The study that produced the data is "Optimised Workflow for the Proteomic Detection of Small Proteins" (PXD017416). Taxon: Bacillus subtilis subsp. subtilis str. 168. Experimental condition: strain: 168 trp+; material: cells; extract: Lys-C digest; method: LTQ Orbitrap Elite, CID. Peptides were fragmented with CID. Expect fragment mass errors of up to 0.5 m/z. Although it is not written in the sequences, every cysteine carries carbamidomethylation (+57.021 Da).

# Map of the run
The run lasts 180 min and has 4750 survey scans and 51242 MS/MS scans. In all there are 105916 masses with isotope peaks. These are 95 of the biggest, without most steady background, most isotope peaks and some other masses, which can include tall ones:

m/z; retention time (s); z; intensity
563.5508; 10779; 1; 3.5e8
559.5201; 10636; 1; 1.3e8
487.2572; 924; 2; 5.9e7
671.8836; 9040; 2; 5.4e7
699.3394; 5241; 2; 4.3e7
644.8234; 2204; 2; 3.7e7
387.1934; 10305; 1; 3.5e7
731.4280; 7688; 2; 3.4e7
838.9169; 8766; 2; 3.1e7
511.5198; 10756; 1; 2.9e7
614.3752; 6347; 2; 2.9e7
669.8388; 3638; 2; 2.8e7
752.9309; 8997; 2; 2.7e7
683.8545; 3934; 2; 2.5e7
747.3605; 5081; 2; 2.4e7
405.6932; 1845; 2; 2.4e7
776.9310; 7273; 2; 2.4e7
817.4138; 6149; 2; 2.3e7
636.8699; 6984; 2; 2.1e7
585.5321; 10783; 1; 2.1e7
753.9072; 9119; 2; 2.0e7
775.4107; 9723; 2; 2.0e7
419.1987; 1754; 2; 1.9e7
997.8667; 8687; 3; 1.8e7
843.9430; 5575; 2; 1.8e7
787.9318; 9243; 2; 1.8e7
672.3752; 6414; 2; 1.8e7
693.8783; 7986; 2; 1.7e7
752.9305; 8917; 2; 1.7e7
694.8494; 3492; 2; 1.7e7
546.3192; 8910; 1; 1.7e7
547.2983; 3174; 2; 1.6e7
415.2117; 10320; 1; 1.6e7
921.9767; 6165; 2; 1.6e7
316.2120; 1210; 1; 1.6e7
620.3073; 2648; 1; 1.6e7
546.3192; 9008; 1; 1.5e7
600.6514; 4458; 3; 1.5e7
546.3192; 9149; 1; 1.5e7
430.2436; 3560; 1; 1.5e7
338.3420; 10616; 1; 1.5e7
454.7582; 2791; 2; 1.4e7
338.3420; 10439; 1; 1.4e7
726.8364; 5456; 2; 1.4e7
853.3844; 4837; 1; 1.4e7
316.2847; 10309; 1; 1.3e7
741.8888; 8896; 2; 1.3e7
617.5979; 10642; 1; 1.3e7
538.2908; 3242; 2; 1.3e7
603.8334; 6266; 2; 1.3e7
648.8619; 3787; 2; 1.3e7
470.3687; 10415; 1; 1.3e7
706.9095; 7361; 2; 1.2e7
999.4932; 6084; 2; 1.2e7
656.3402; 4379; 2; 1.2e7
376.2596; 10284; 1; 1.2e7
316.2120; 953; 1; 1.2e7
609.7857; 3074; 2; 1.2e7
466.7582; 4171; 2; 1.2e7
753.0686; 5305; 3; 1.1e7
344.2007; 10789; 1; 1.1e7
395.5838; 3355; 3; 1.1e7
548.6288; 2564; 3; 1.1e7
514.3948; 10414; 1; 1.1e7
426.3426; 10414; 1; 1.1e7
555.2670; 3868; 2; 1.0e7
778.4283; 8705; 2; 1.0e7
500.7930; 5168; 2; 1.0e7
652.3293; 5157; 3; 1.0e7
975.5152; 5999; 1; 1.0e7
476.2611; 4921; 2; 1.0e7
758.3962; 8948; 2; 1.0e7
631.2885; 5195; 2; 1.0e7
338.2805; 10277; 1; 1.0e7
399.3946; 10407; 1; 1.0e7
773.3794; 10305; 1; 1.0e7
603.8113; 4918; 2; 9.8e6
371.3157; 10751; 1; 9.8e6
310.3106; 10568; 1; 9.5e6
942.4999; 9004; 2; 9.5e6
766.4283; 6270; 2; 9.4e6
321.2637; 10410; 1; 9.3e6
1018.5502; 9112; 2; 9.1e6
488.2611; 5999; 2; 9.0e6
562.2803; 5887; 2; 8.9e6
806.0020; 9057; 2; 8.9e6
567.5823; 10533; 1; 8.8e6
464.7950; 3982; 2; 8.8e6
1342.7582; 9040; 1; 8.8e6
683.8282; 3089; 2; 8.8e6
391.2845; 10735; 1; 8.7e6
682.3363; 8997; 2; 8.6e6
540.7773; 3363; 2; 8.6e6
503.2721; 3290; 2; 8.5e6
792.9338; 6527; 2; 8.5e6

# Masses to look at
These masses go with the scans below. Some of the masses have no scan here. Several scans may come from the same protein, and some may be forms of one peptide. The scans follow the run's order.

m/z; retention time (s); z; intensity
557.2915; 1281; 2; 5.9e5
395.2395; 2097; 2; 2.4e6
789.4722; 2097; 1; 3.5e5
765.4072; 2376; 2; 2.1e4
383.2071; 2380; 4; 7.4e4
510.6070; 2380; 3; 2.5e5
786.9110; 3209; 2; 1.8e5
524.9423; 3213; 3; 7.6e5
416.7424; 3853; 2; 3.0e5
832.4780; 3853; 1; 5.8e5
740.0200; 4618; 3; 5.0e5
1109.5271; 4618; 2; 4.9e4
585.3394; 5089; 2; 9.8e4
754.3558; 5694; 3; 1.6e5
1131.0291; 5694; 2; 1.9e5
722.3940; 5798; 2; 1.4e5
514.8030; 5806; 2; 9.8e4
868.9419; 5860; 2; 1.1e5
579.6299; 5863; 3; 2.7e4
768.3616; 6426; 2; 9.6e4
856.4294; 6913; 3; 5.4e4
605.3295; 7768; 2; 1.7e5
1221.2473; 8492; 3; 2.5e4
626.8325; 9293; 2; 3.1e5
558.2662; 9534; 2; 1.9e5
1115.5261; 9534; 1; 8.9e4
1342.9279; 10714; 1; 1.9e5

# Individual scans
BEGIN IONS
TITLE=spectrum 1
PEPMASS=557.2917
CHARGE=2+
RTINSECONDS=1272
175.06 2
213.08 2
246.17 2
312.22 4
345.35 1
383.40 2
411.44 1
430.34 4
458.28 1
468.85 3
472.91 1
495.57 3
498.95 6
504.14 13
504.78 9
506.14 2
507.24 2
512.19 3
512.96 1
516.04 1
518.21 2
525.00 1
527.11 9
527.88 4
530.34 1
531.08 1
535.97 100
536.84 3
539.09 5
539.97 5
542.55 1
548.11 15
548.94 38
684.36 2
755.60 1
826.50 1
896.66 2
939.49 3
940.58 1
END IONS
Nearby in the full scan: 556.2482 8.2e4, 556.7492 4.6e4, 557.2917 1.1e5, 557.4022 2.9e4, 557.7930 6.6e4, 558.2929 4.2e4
Fragment ions:
430.34,y4
939.49,b10
527.11,a6
548.11,parent-H2O++
940.58,b10 isotope
Candidate: (carb)-GPGSGREAAIR
Conf.: 0.70
Source protein: Small ribosomal subunit protein uS11 (rpsK, P04969), if the peptide is right

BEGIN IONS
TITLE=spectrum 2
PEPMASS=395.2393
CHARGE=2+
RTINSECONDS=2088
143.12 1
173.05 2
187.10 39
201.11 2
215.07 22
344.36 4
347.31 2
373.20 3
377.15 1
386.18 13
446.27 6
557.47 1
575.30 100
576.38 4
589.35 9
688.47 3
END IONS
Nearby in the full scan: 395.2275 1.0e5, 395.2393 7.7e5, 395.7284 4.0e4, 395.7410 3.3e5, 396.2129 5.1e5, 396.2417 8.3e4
Fragment ions:
347.31,y3 +TVK
446.27,y4 +V
575.30,y5 +E
688.47,y6 +L
215.07,b2 +TL
344.36,b3 +E
187.10,a2
386.18,parent-H2O++
576.38,y5 isotope
Candidate: TLEVTVK
Conf.: 0.95
Source protein: Small ribosomal subunit protein uS11 (rpsK, P04969)

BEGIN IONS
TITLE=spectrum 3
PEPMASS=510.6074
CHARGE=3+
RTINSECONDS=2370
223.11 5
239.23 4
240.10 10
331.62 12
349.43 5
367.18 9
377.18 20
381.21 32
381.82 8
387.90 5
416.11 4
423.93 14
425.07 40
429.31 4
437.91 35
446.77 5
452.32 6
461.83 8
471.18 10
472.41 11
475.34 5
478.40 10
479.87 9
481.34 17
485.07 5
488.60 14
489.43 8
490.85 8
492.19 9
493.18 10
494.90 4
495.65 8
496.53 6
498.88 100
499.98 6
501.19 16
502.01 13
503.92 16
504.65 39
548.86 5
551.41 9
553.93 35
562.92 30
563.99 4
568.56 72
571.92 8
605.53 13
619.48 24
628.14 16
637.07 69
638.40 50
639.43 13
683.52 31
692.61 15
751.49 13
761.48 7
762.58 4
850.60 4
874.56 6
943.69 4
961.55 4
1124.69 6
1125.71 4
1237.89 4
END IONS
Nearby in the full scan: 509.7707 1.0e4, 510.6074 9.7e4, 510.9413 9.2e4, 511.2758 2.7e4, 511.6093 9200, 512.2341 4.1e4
Fragment ions:
551.41,y4
638.40,y5 +S
751.49,y6 +L
850.60,y7 +V
503.92,y8++ +R
568.56,y9++ +E
637.07,y10++ +H
425.07,y10+++
446.77,b7++
571.92,b9++ +SY
494.90,y8-H2O++
240.10,b2-H2O
377.18,b3-H2O
381.21,b6-H2O++
437.91,b7-H2O++
961.55,b8-H2O
481.34,b8-H2O++
562.92,b9-H2O++
619.48,b10-H2O++
683.52,b11-H2O++
367.18,a3 or y6-H2O++
628.14,b10++ or y10-H2O++
504.65,parent-H2O+++
639.43,y5 isotope
Candidate: EQHERVLSYIQK
Conf.: 0.99
Source protein: Putative aldehyde dehydrogenase DhaS (dhaS, O34660)

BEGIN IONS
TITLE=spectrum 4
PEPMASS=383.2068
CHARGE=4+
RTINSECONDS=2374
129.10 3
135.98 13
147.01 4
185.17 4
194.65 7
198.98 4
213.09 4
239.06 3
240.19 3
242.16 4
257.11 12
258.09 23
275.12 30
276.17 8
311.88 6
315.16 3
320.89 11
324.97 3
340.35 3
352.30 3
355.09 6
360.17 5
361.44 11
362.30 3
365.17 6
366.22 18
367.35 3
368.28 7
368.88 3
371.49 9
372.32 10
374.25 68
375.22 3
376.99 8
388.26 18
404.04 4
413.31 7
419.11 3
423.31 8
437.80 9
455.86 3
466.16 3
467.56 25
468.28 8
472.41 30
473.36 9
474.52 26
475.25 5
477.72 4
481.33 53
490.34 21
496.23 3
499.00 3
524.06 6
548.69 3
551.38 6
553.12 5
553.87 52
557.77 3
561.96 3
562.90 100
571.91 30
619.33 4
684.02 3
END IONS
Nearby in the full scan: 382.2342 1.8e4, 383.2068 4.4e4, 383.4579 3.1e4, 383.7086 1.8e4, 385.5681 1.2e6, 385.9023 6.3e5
Fragment ions:
147.01,y1 +K
275.12,y2 +Q
388.26,y3 +I
551.38,y4 +Y
258.09,b2 +EQ
524.06,b4 +HE
490.34,b8++
571.91,b9++ +Y
257.11,y2-H2O
437.80,b7-H2O++
481.33,b8-H2O++
562.90,b9-H2O++
135.98,imm. Y
Candidate: EQHERVLSYIQK
Conf.: 0.99
Source protein: Putative aldehyde dehydrogenase DhaS (dhaS, O34660)

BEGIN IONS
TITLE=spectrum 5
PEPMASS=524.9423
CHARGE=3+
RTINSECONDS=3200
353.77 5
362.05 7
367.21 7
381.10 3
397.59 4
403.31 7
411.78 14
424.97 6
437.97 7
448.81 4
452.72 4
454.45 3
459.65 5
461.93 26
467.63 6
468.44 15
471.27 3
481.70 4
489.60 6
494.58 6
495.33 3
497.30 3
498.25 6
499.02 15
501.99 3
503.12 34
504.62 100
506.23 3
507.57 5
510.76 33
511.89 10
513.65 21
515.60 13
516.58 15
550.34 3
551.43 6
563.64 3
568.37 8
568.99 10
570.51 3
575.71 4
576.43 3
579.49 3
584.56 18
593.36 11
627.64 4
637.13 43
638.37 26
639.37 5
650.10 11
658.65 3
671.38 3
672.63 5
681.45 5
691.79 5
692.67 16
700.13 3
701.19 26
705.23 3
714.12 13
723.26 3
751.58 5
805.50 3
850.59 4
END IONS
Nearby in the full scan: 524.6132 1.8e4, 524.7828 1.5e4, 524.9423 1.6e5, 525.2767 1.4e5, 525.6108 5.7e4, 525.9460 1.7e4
Compared with scan 3, the neutral mass is about 43.00 Da heavier. Recurring here: that scan's y4, y6, y7 and y10++. Moved by the same mass, divided by the ion's charge: that scan's b7++ to 468.44, b9++ to 593.36.
Fragment ions:
551.43,y4
751.58,y6 +LS
850.59,y7 +V
637.13,y10++ +HER
701.19,y11++ +Q
723.26,b5
411.78,b6++ +V
468.44,b7++ +L
593.36,b9++ +SY
650.10,b10++ +I
714.12,b11++ +Q
584.56,b9-H2O++
Candidate: (carb)-EQHERVLSYIQK
Conf.: 0.85
Source protein: Putative aldehyde dehydrogenase DhaS (dhaS, O34660)

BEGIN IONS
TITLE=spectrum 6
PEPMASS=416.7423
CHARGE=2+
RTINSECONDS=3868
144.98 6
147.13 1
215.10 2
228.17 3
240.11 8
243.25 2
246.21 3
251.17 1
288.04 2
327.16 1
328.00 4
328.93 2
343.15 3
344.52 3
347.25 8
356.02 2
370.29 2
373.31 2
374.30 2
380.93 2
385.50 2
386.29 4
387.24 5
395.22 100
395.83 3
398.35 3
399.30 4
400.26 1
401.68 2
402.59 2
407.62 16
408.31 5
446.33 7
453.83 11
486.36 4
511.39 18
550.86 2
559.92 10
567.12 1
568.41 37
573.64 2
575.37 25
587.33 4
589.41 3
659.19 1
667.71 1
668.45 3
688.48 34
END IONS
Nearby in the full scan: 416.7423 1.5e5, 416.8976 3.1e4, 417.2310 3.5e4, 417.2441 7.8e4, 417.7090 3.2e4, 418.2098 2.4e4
Relative to scan 2, the neutral mass is about 43.01 Da heavier. Shared peaks include that scan's y3, y4, y5 and y6. Moved by the same mass: scan 2's b3 to 387.24.
Fragment ions:
147.13,y1 +K
246.21,y2 +V
347.25,y3 +T
446.33,y4 +V
575.37,y5 +E
688.48,y6 +L
144.98,b1 +(carb)-T
387.24,b3 +LE
486.36,b4 +V
587.33,b5 +T
228.17,y2-H2O
240.11,b2-H2O
668.45,b6-H2O
407.62,parent-H2O++
Candidate: (carb)-TLEVTVK
Conf.: 0.90
Source protein: Small ribosomal subunit protein uS11 (rpsK, P04969)

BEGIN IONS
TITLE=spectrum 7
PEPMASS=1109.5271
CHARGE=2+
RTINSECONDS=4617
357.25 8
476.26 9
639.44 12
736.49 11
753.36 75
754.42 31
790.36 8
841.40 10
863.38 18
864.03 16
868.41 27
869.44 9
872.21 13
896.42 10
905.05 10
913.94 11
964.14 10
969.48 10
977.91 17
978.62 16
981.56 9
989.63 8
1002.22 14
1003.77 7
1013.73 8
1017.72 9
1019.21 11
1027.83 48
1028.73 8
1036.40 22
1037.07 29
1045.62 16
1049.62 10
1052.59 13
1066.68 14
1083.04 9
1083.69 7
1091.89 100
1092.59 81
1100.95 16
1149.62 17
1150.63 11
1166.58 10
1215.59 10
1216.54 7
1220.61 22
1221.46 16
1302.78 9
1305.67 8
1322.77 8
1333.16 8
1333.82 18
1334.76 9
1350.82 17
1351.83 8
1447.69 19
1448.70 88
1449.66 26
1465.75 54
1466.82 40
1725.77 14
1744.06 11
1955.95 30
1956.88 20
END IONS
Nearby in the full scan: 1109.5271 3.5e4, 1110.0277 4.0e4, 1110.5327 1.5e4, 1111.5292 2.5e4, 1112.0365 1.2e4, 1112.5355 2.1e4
Fragment ions:
476.26,y4
639.44,y5 +Y
753.36,y6 +N
868.41,y7 +D
981.56,y8 +L
1052.59,y9 +A
1215.59,y10 +Y
1302.78,y11 +S
1002.22,y18++
1045.62,y19++ +S
1003.77,b10
1166.58,b11 +Y
1350.82,b13 +AL
1465.75,b14 +D
790.36,b15++ +N
872.21,b16++ +Y
357.25,y3-H2O
841.40,b8-H2O
1149.62,b11-NH3
1220.61,b12-NH3
1447.69,b14-H2O
1448.70,b14-NH3
1725.77,b16-NH3
1955.95,b18-NH3
754.42,y6 isotope
869.44,y7 isotope
1150.63,b11-NH3 isotope
1216.54,y10 isotope
1221.46,b12-NH3 isotope
1351.83,b13 isotope
1449.66,b14-NH3 isotope
1466.82,b14 isotope
1956.88,b18-NH3 isotope
Candidate: QSGLGREMGSYALDNYTEVK
Conf.: 0.99
Source protein: Putative aldehyde dehydrogenase DhaS (dhaS, O34660)

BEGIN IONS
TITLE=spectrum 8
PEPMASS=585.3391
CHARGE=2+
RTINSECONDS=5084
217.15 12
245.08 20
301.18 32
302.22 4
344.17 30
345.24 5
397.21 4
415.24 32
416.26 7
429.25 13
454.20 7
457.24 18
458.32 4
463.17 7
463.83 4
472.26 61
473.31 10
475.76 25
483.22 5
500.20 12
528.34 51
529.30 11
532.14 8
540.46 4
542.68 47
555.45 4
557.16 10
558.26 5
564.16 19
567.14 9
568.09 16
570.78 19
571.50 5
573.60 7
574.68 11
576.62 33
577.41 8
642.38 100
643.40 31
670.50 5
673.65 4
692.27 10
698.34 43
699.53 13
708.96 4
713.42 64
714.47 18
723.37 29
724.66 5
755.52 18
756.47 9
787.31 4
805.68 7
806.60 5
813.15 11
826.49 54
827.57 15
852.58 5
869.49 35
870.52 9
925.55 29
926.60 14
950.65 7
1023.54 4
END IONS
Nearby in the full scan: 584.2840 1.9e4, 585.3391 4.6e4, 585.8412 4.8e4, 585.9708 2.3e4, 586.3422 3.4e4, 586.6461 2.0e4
Fragment ions:
301.18,y3 +PGK
415.24,y4 +N
472.26,y5 +G
642.38,y7 +GL
713.42,y8 +A
826.49,y9 +I
925.55,y10 +V
245.08,b2 +ML
344.17,b3 +V
457.24,b4 +I
528.34,b5 +A
698.34,b7 +GL
755.52,b8 +G
869.49,b9 +N
1023.54,b11 +PG
397.21,y4-H2O
454.20,y5-H2O
852.58,b9-NH3
217.15,a2
429.25,a4
670.50,a7
576.62,parent-H2O++
416.26,y4 isotope
458.32,b4 isotope
473.31,y5 isotope
529.30,b5 isotope
643.40,y7 isotope
699.53,b7 isotope
714.47,y8 isotope
756.47,b8 isotope
827.57,y9 isotope
870.52,b9 isotope
926.60,y10 isotope
Candidate: MLVIAGLGNPGK
Conf.: 0.99
Source protein: Peptidyl-tRNA hydrolase (pth, P37470)

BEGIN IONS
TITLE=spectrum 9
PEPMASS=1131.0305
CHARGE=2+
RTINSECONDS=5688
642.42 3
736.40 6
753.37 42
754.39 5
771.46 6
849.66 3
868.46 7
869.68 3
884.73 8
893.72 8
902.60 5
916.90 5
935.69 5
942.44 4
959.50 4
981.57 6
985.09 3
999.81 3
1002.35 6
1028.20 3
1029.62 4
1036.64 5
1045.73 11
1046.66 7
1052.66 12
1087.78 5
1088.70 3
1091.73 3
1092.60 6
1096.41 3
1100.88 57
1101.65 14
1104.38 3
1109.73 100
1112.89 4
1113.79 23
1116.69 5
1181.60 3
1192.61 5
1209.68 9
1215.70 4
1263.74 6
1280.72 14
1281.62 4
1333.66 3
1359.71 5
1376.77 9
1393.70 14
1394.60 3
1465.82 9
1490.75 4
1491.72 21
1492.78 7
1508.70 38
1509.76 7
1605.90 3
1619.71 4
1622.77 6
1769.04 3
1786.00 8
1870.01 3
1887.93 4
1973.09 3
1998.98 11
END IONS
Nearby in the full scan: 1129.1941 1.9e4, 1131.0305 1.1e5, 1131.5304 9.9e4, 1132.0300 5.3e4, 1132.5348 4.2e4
Relative to scan 7, the neutral mass is about 43.01 Da heavier. Shared peaks include that scan's y6, y7, y8, y9, y10 and y19++. Moved by the same mass, divided by the ion's charge: scan 7's b11 to 1209.68, b13 to 1393.70, b14 to 1508.70, b16++ to 893.72.
Fragment ions:
753.37,y6
868.46,y7 +D
981.57,y8 +L
1052.66,y9 +A
1215.70,y10 +Y
1359.71,y12 +GS
1619.71,y14 +EM
1045.73,y19++
642.42,b6
771.46,b7 +E
902.60,b8 +M
959.50,b9 +G
1209.68,b11 +SY
1280.72,b12 +A
1393.70,b13 +L
1508.70,b14 +D
1622.77,b15 +N
1786.00,b16 +Y
893.72,b16++
736.40,y6-NH3
942.44,b9-NH3
1029.62,b10-NH3
1192.61,b11-NH3
1263.74,b12-NH3
1376.77,b13-NH3
1491.72,b14-NH3
1605.90,b15-NH3
1870.01,b17-NH3
1998.98,b18-NH3
1181.60,a11
884.73,b8-H2O or b16-H2O++
1281.62,b12 isotope
1394.60,b13 isotope
1492.78,b14-NH3 isotope
1509.76,b14 isotope
Candidate: (carb)-QSGLGREMGSYALDNYTEVK
Conf.: 0.80
Source protein: Putative aldehyde dehydrogenase DhaS (dhaS, O34660), if the peptide is right

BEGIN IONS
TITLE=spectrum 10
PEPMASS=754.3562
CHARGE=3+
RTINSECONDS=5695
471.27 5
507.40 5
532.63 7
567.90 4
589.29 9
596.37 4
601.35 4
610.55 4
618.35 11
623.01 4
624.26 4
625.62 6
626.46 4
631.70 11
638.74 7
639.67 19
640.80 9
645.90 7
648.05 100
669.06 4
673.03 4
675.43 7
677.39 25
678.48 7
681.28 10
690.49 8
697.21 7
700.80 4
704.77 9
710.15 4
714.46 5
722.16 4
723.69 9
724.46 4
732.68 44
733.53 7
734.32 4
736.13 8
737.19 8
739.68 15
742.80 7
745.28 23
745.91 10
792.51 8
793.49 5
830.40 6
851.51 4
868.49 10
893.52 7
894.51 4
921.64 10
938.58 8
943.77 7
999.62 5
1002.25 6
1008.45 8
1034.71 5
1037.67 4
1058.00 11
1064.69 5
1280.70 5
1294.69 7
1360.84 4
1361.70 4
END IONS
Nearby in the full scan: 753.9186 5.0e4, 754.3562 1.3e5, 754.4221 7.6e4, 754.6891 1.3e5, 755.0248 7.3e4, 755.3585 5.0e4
Fragment ions:
868.49,y7
1002.25,y18++
1280.70,b12
893.52,b16++
1008.45,b18++ +TE
1058.00,b19++ +V
624.26,b6-H2O
631.70,b12-H2O++
745.91,y13++ or b14-H2O++
Candidate: (carb)-QSGLGREMGSYALDNYTEVK
Conf.: 0.30
Source protein: Putative aldehyde dehydrogenase DhaS (dhaS, O34660), if the peptide is right

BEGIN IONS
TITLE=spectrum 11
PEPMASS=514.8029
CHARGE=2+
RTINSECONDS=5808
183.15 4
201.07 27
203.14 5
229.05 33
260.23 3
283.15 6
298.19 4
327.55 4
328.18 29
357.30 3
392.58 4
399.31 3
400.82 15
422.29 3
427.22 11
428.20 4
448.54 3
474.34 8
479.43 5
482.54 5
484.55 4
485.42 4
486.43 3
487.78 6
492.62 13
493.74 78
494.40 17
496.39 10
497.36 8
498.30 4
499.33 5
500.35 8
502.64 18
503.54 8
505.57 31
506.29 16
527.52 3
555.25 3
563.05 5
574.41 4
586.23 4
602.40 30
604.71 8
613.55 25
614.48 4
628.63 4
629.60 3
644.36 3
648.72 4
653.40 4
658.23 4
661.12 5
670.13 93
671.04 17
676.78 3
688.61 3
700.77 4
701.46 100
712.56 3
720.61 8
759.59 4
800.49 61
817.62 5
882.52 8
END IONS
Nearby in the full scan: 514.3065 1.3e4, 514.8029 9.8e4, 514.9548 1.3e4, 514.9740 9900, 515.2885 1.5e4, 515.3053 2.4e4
Fragment ions:
260.23,y2 +LK
474.34,y4 +DV
602.40,y5 +Q
701.46,y6 +V
800.49,y7 +V
400.82,y7++
229.05,b2 +DL
328.18,b3 +V
427.22,b4 +V
555.25,b5 +Q
882.52,b8 +DVL
653.40,b6-NH3
201.07,a2
399.31,a4
505.57,parent-H2O++
428.20,b4 isotope
Candidate: DLVVQDVLK
Conf.: 0.99
Source protein: Thymidylate kinase (tmk, P37537)

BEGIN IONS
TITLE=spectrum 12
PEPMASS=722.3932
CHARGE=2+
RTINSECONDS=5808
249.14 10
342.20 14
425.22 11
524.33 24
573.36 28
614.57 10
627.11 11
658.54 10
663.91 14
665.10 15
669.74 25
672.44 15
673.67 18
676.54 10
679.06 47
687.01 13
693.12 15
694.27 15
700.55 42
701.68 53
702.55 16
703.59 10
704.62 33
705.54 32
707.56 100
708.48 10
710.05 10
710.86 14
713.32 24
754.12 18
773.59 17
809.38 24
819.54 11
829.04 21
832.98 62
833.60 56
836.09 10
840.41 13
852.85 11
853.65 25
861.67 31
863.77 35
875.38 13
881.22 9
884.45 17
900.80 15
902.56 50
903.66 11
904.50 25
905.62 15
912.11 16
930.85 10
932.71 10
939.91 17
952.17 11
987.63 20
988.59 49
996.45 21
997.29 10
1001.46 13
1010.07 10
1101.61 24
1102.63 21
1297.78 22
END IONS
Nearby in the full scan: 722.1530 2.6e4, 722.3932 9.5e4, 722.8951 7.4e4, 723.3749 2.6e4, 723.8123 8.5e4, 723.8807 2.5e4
Fragment ions:
573.36,y5
672.44,y6 +V
773.59,y7 +T
902.56,y8 +E
1001.46,y9 +V
342.20,b3 +(carb)-ANI
1297.78,b12
425.22,b4-H2O
524.33,b5-H2O
713.32,parent-H2O++
903.66,y8 isotope
Candidate: (carb)-ANITVETVNQAIK
Conf.: 0.60
Source protein: Uncharacterized protein YtoQ (ytoQ, O34305), if the peptide is right

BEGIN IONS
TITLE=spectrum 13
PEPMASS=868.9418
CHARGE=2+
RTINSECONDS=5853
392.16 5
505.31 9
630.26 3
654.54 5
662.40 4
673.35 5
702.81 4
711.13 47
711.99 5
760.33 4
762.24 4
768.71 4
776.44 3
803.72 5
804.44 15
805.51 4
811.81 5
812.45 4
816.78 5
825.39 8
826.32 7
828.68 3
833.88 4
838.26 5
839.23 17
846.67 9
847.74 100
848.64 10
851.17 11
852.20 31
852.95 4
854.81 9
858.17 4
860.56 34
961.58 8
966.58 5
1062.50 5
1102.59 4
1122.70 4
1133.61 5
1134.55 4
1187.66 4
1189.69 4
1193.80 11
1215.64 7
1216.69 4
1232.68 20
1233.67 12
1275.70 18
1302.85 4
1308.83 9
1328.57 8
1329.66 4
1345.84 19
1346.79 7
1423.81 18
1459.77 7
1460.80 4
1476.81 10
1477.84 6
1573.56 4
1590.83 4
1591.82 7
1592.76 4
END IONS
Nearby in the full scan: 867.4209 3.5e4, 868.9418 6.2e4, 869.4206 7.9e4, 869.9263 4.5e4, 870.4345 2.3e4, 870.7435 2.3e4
Fragment ions:
392.16,y3 +MNK
505.31,y4 +L
776.44,y7 +TAV
1193.80,y10 +NFR
654.54,y11++ +N
711.13,y12++ +I
961.58,b8
1062.50,b9 +T
1133.61,b10 +A
1232.68,b11 +V
1345.84,b12 +L
1476.81,b13 +M
1590.83,b14 +N
1215.64,b11-NH3
1459.77,b13-NH3
1134.55,b10 isotope
1216.69,b11-NH3 isotope
1233.67,b11 isotope
1346.79,b12 isotope
1460.80,b13-NH3 isotope
1477.84,b13 isotope
Candidate: (carb)-ASDINNFRTAVLMNK
Conf.: 0.90
Source protein: Uncharacterized protein YtoQ (ytoQ, O34305)

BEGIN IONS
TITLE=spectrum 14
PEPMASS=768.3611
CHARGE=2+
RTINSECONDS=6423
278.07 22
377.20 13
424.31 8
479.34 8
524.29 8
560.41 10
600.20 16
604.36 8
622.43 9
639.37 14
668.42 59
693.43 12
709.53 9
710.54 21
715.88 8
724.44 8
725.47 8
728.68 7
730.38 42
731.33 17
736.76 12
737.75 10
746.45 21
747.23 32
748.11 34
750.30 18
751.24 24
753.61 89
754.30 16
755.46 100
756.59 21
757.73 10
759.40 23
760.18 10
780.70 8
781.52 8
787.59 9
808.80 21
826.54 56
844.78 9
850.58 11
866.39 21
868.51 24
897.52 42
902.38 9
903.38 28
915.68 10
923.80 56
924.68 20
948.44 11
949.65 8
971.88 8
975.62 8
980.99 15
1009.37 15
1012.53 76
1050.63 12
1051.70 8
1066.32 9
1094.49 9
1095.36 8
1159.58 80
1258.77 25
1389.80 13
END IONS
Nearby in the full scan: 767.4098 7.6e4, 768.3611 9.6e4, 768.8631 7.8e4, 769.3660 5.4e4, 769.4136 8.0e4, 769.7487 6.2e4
Fragment ions:
424.31,y4
668.42,y6 +PF
755.46,y7 +S
826.54,y8 +A
897.52,y9 +A
1012.53,y10 +D
1159.58,y11 +F
1258.77,y12 +V
278.07,b2 +YN
377.20,b3 +V
524.29,b4 +F
639.37,b5 +D
781.52,b7 +AA
868.51,b8 +S
1389.80,b13
622.43,b5-NH3
693.43,b6-NH3
948.44,b9-NH3
1094.49,b10-H2O
759.40,parent-H2O++
756.59,y7 isotope
Candidate: YNVFDAASPFGGYK
Conf.: 0.99
Source protein: Putative aldehyde dehydrogenase DhaS (dhaS, O34660)

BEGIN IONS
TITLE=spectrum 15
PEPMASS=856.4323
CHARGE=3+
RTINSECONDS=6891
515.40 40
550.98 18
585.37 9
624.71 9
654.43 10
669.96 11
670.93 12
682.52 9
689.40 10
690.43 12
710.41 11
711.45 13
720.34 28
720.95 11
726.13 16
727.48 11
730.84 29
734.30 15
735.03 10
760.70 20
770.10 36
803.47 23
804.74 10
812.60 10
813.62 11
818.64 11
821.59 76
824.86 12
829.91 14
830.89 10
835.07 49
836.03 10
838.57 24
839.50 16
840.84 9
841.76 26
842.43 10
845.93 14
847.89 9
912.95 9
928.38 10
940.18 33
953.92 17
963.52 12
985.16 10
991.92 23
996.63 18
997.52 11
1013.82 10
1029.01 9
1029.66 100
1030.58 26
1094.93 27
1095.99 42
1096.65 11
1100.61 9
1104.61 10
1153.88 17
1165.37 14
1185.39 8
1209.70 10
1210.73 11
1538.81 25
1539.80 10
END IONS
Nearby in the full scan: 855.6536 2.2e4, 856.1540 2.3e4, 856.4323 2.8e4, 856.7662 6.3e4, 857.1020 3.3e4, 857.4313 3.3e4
Fragment ions:
690.43,y6
803.47,y7 +I
1029.66,y9 +PE
515.40,y9++
1100.61,y10 +A
550.98,y10++
940.18,y17++
996.63,y18++ +L
1185.39,y21++ +DYV
689.40,b6
1209.70,b11
669.96,b12++ +E
734.30,b13++ +E
1538.81,b14 +A
770.10,b14++
818.64,b15++ +P
1153.88,b21++
1030.58,y9 isotope
1539.80,b14 isotope
Candidate: VVDYVLGSFTKEEAPEIEEAVDK
Conf.: 0.99
Source protein: Peptidyl-tRNA hydrolase (pth, P37470)

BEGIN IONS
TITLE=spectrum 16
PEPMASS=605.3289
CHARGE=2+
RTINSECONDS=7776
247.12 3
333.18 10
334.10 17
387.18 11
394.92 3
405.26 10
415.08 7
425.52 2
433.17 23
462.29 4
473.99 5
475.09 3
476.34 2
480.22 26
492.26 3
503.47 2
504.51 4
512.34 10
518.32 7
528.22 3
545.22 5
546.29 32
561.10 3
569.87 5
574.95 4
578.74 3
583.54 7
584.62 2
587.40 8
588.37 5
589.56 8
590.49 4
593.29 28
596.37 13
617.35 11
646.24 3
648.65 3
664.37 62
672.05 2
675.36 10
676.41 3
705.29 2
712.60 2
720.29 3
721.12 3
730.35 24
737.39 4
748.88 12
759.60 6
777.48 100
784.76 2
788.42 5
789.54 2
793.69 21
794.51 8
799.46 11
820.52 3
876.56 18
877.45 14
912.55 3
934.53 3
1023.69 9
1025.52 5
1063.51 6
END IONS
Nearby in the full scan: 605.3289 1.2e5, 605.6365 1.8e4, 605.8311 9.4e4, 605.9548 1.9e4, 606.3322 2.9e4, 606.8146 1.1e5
Fragment ions:
333.18,y3 +GEK
480.22,y4 +F
593.29,y5 +L
664.37,y6 +A
777.48,y7 +I
876.56,y8 +V
1023.69,y9 +F
512.34,y9++
569.87,y10++ +D
334.10,b3 +ADF
433.17,b4 +V
546.29,b5 +I
617.35,b6 +A
730.35,b7 +L
934.53,b9 +FG
1063.51,b10 +E
462.29,y4-H2O
528.22,b5-H2O
405.26,a4
518.32,a5
596.37,parent-H2O++
Candidate: ADFVIALFGEK
Conf.: 0.99
Source protein: Uncharacterized protein YtoQ (ytoQ, O34305)

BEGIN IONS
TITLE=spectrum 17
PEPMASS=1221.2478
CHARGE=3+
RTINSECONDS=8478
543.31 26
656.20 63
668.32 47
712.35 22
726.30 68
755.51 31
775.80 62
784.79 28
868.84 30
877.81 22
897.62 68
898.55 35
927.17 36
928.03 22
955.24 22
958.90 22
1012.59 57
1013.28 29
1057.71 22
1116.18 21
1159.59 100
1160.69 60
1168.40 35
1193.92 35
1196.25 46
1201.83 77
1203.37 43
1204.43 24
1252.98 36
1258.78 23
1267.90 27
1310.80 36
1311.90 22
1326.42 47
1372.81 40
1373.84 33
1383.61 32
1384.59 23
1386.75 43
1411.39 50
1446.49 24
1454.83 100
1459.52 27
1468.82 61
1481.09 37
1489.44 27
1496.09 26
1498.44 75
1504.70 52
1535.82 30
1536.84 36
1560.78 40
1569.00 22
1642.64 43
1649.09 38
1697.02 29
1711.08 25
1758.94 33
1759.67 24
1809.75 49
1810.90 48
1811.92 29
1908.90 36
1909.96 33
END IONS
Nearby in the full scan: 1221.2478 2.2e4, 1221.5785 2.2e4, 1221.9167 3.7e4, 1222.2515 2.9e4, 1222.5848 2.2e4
Fragment ions:
668.32,y6
755.51,y7 +S
897.62,y9 +AA
1012.59,y10 +D
1159.59,y11 +F
1258.78,y12 +V
1372.81,y13 +N
1535.82,y14 +Y
1809.75,y16 +NC
1908.90,y17 +V
955.24,y17++
543.31,b4
1310.80,b11
1468.82,b13 +GT
784.79,b14++ +V
877.81,b15++ +W
927.17,b16++ +V
1383.61,b23++
1459.52,y26-H2O++
656.20,b5 or b11++
898.55,y9 isotope
1160.69,y11 isotope
1311.90,b11 isotope
1373.84,y13 isotope
1810.90,y16 isotope
1909.96,y17 isotope
Candidate: (carb)-QAHYIADRLQAGTVWVNCYNVFDAASPFGGYK
Conf.: 0.35
Source protein: Putative aldehyde dehydrogenase DhaS (dhaS, O34660), if the peptide is right

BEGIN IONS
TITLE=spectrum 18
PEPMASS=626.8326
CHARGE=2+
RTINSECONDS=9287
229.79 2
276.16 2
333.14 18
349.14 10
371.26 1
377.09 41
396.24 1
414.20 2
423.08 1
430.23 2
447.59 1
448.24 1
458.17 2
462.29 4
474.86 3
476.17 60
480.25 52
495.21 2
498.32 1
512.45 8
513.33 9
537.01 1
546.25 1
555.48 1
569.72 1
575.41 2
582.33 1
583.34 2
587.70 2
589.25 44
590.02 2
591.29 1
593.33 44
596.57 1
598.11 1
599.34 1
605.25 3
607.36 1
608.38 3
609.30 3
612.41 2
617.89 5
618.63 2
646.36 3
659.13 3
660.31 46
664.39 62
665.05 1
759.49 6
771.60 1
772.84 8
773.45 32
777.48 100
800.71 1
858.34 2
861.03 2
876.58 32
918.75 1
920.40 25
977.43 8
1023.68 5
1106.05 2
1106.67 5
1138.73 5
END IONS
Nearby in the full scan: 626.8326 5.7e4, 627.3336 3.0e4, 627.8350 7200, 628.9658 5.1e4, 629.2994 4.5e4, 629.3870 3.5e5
Compared with scan 16, this peptide measures about 43.01 Da heavier. Shared peaks include that scan's y3, y4, y5, y6, y7, y8, y9 and y9++. Moved by the same mass: scan 16's b3 to 377.09, b4 to 476.17, b5 to 589.25, b6 to 660.31, b7 to 773.45.
Fragment ions:
276.16,y2 +EK
333.14,y3 +G
480.25,y4 +F
593.33,y5 +L
664.39,y6 +A
777.48,y7 +I
876.58,y8 +V
1023.68,y9 +F
512.45,y9++
1138.73,y10 +D
377.09,b3 +(carb)-ADF
476.17,b4 +V
589.25,b5 +I
660.31,b6 +A
773.45,b7 +L
920.40,b8 +F
977.43,b9 +G
1106.67,b10 +E
462.29,y4-H2O
646.36,y6-H2O
759.49,y7-H2O
458.17,b4-H2O
349.14,a3
617.89,parent-H2O++
Candidate: (carb)-ADFVIALFGEK
Conf.: 0.90
Source protein: Uncharacterized protein YtoQ (ytoQ, O34305)

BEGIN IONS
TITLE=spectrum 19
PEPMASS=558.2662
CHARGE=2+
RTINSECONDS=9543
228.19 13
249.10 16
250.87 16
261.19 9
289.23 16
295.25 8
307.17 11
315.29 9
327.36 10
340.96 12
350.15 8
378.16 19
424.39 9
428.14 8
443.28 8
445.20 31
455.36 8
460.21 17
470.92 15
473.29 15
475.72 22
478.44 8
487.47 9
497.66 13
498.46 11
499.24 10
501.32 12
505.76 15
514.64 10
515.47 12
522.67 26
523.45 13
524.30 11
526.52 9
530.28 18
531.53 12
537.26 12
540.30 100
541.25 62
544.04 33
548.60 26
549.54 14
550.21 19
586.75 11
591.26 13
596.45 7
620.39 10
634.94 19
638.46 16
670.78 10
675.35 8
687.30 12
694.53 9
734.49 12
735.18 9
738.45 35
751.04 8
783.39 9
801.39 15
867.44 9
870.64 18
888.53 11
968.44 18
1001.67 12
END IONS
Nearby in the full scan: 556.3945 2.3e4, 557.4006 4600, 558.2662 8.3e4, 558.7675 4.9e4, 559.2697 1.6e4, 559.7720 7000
Fragment ions:
249.10,y2 +TE
378.16,y3 +E
638.46,y5 +LF
801.39,y6 +Y
888.53,y7 +S
228.19,b2 +(carb)-AL
315.29,b3 +S
478.44,b4 +Y
591.26,b5 +L
738.45,b6 +F
867.44,b7 +E
968.44,b8 +T
783.39,y6-H2O
460.21,b4-H2O
Candidate: (carb)-ALSYLFETE
Conf.: 0.85
Source protein: Uncharacterized protein YtoQ (ytoQ, O34305)

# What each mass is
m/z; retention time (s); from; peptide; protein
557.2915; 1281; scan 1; (carb)-GPGSGREAAIR (uncertain); rpsK, if the peptide is right
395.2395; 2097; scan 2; TLEVTVK; rpsK
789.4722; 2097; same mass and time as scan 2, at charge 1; TLEVTVK; rpsK
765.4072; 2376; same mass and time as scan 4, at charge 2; EQHERVLSYIQK; dhaS
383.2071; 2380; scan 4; EQHERVLSYIQK; dhaS
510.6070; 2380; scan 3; EQHERVLSYIQK; dhaS
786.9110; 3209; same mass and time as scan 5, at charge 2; (carb)-EQHERVLSYIQK; dhaS
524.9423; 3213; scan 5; (carb)-EQHERVLSYIQK; dhaS
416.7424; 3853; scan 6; (carb)-TLEVTVK; rpsK
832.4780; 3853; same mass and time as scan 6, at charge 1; (carb)-TLEVTVK; rpsK
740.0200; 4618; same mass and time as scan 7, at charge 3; QSGLGREMGSYALDNYTEVK; dhaS
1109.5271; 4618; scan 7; QSGLGREMGSYALDNYTEVK; dhaS
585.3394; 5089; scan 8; MLVIAGLGNPGK; pth
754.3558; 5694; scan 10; (carb)-QSGLGREMGSYALDNYTEVK (only a guess); dhaS, if the peptide is right
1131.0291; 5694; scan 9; (carb)-QSGLGREMGSYALDNYTEVK (uncertain); dhaS, if the peptide is right
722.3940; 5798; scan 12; (carb)-ANITVETVNQAIK (uncertain); ytoQ, if the peptide is right
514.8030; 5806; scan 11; DLVVQDVLK; tmk
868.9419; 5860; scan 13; (carb)-ASDINNFRTAVLMNK; ytoQ
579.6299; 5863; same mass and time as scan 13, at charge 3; (carb)-ASDINNFRTAVLMNK; ytoQ
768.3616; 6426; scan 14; YNVFDAASPFGGYK; dhaS
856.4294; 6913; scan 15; VVDYVLGSFTKEEAPEIEEAVDK; pth
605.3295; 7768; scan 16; ADFVIALFGEK; ytoQ
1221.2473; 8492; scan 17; (carb)-QAHYIADRLQAGTVWVNCYNVFDAASPFGGYK (only a guess); dhaS, if the peptide is right
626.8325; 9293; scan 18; (carb)-ADFVIALFGEK; ytoQ
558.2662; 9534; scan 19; (carb)-ALSYLFETE; ytoQ
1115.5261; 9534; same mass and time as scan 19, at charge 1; (carb)-ALSYLFETE; ytoQ
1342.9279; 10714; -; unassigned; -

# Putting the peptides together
- Scans 3, 4, 5, 7 and 14: 3 peptides of Putative aldehyde dehydrogenase DhaS (dhaS, O34660). These scans cover residues 346-357 and 454-487 of its 495 residues. Scans 9, 10 and 17 may belong here too.
- Scans 8 and 15: 2 peptides of Peptidyl-tRNA hydrolase (pth, P37470). These scans cover residues 1-12 and 142-164 of its 188 residues.
- Scans 13, 16, 18 and 19: 3 peptides of Uncharacterized protein YtoQ (ytoQ, O34305). These scans cover residues 63-88 and 140-148 of its 148 residues. Scan 12 may belong here too.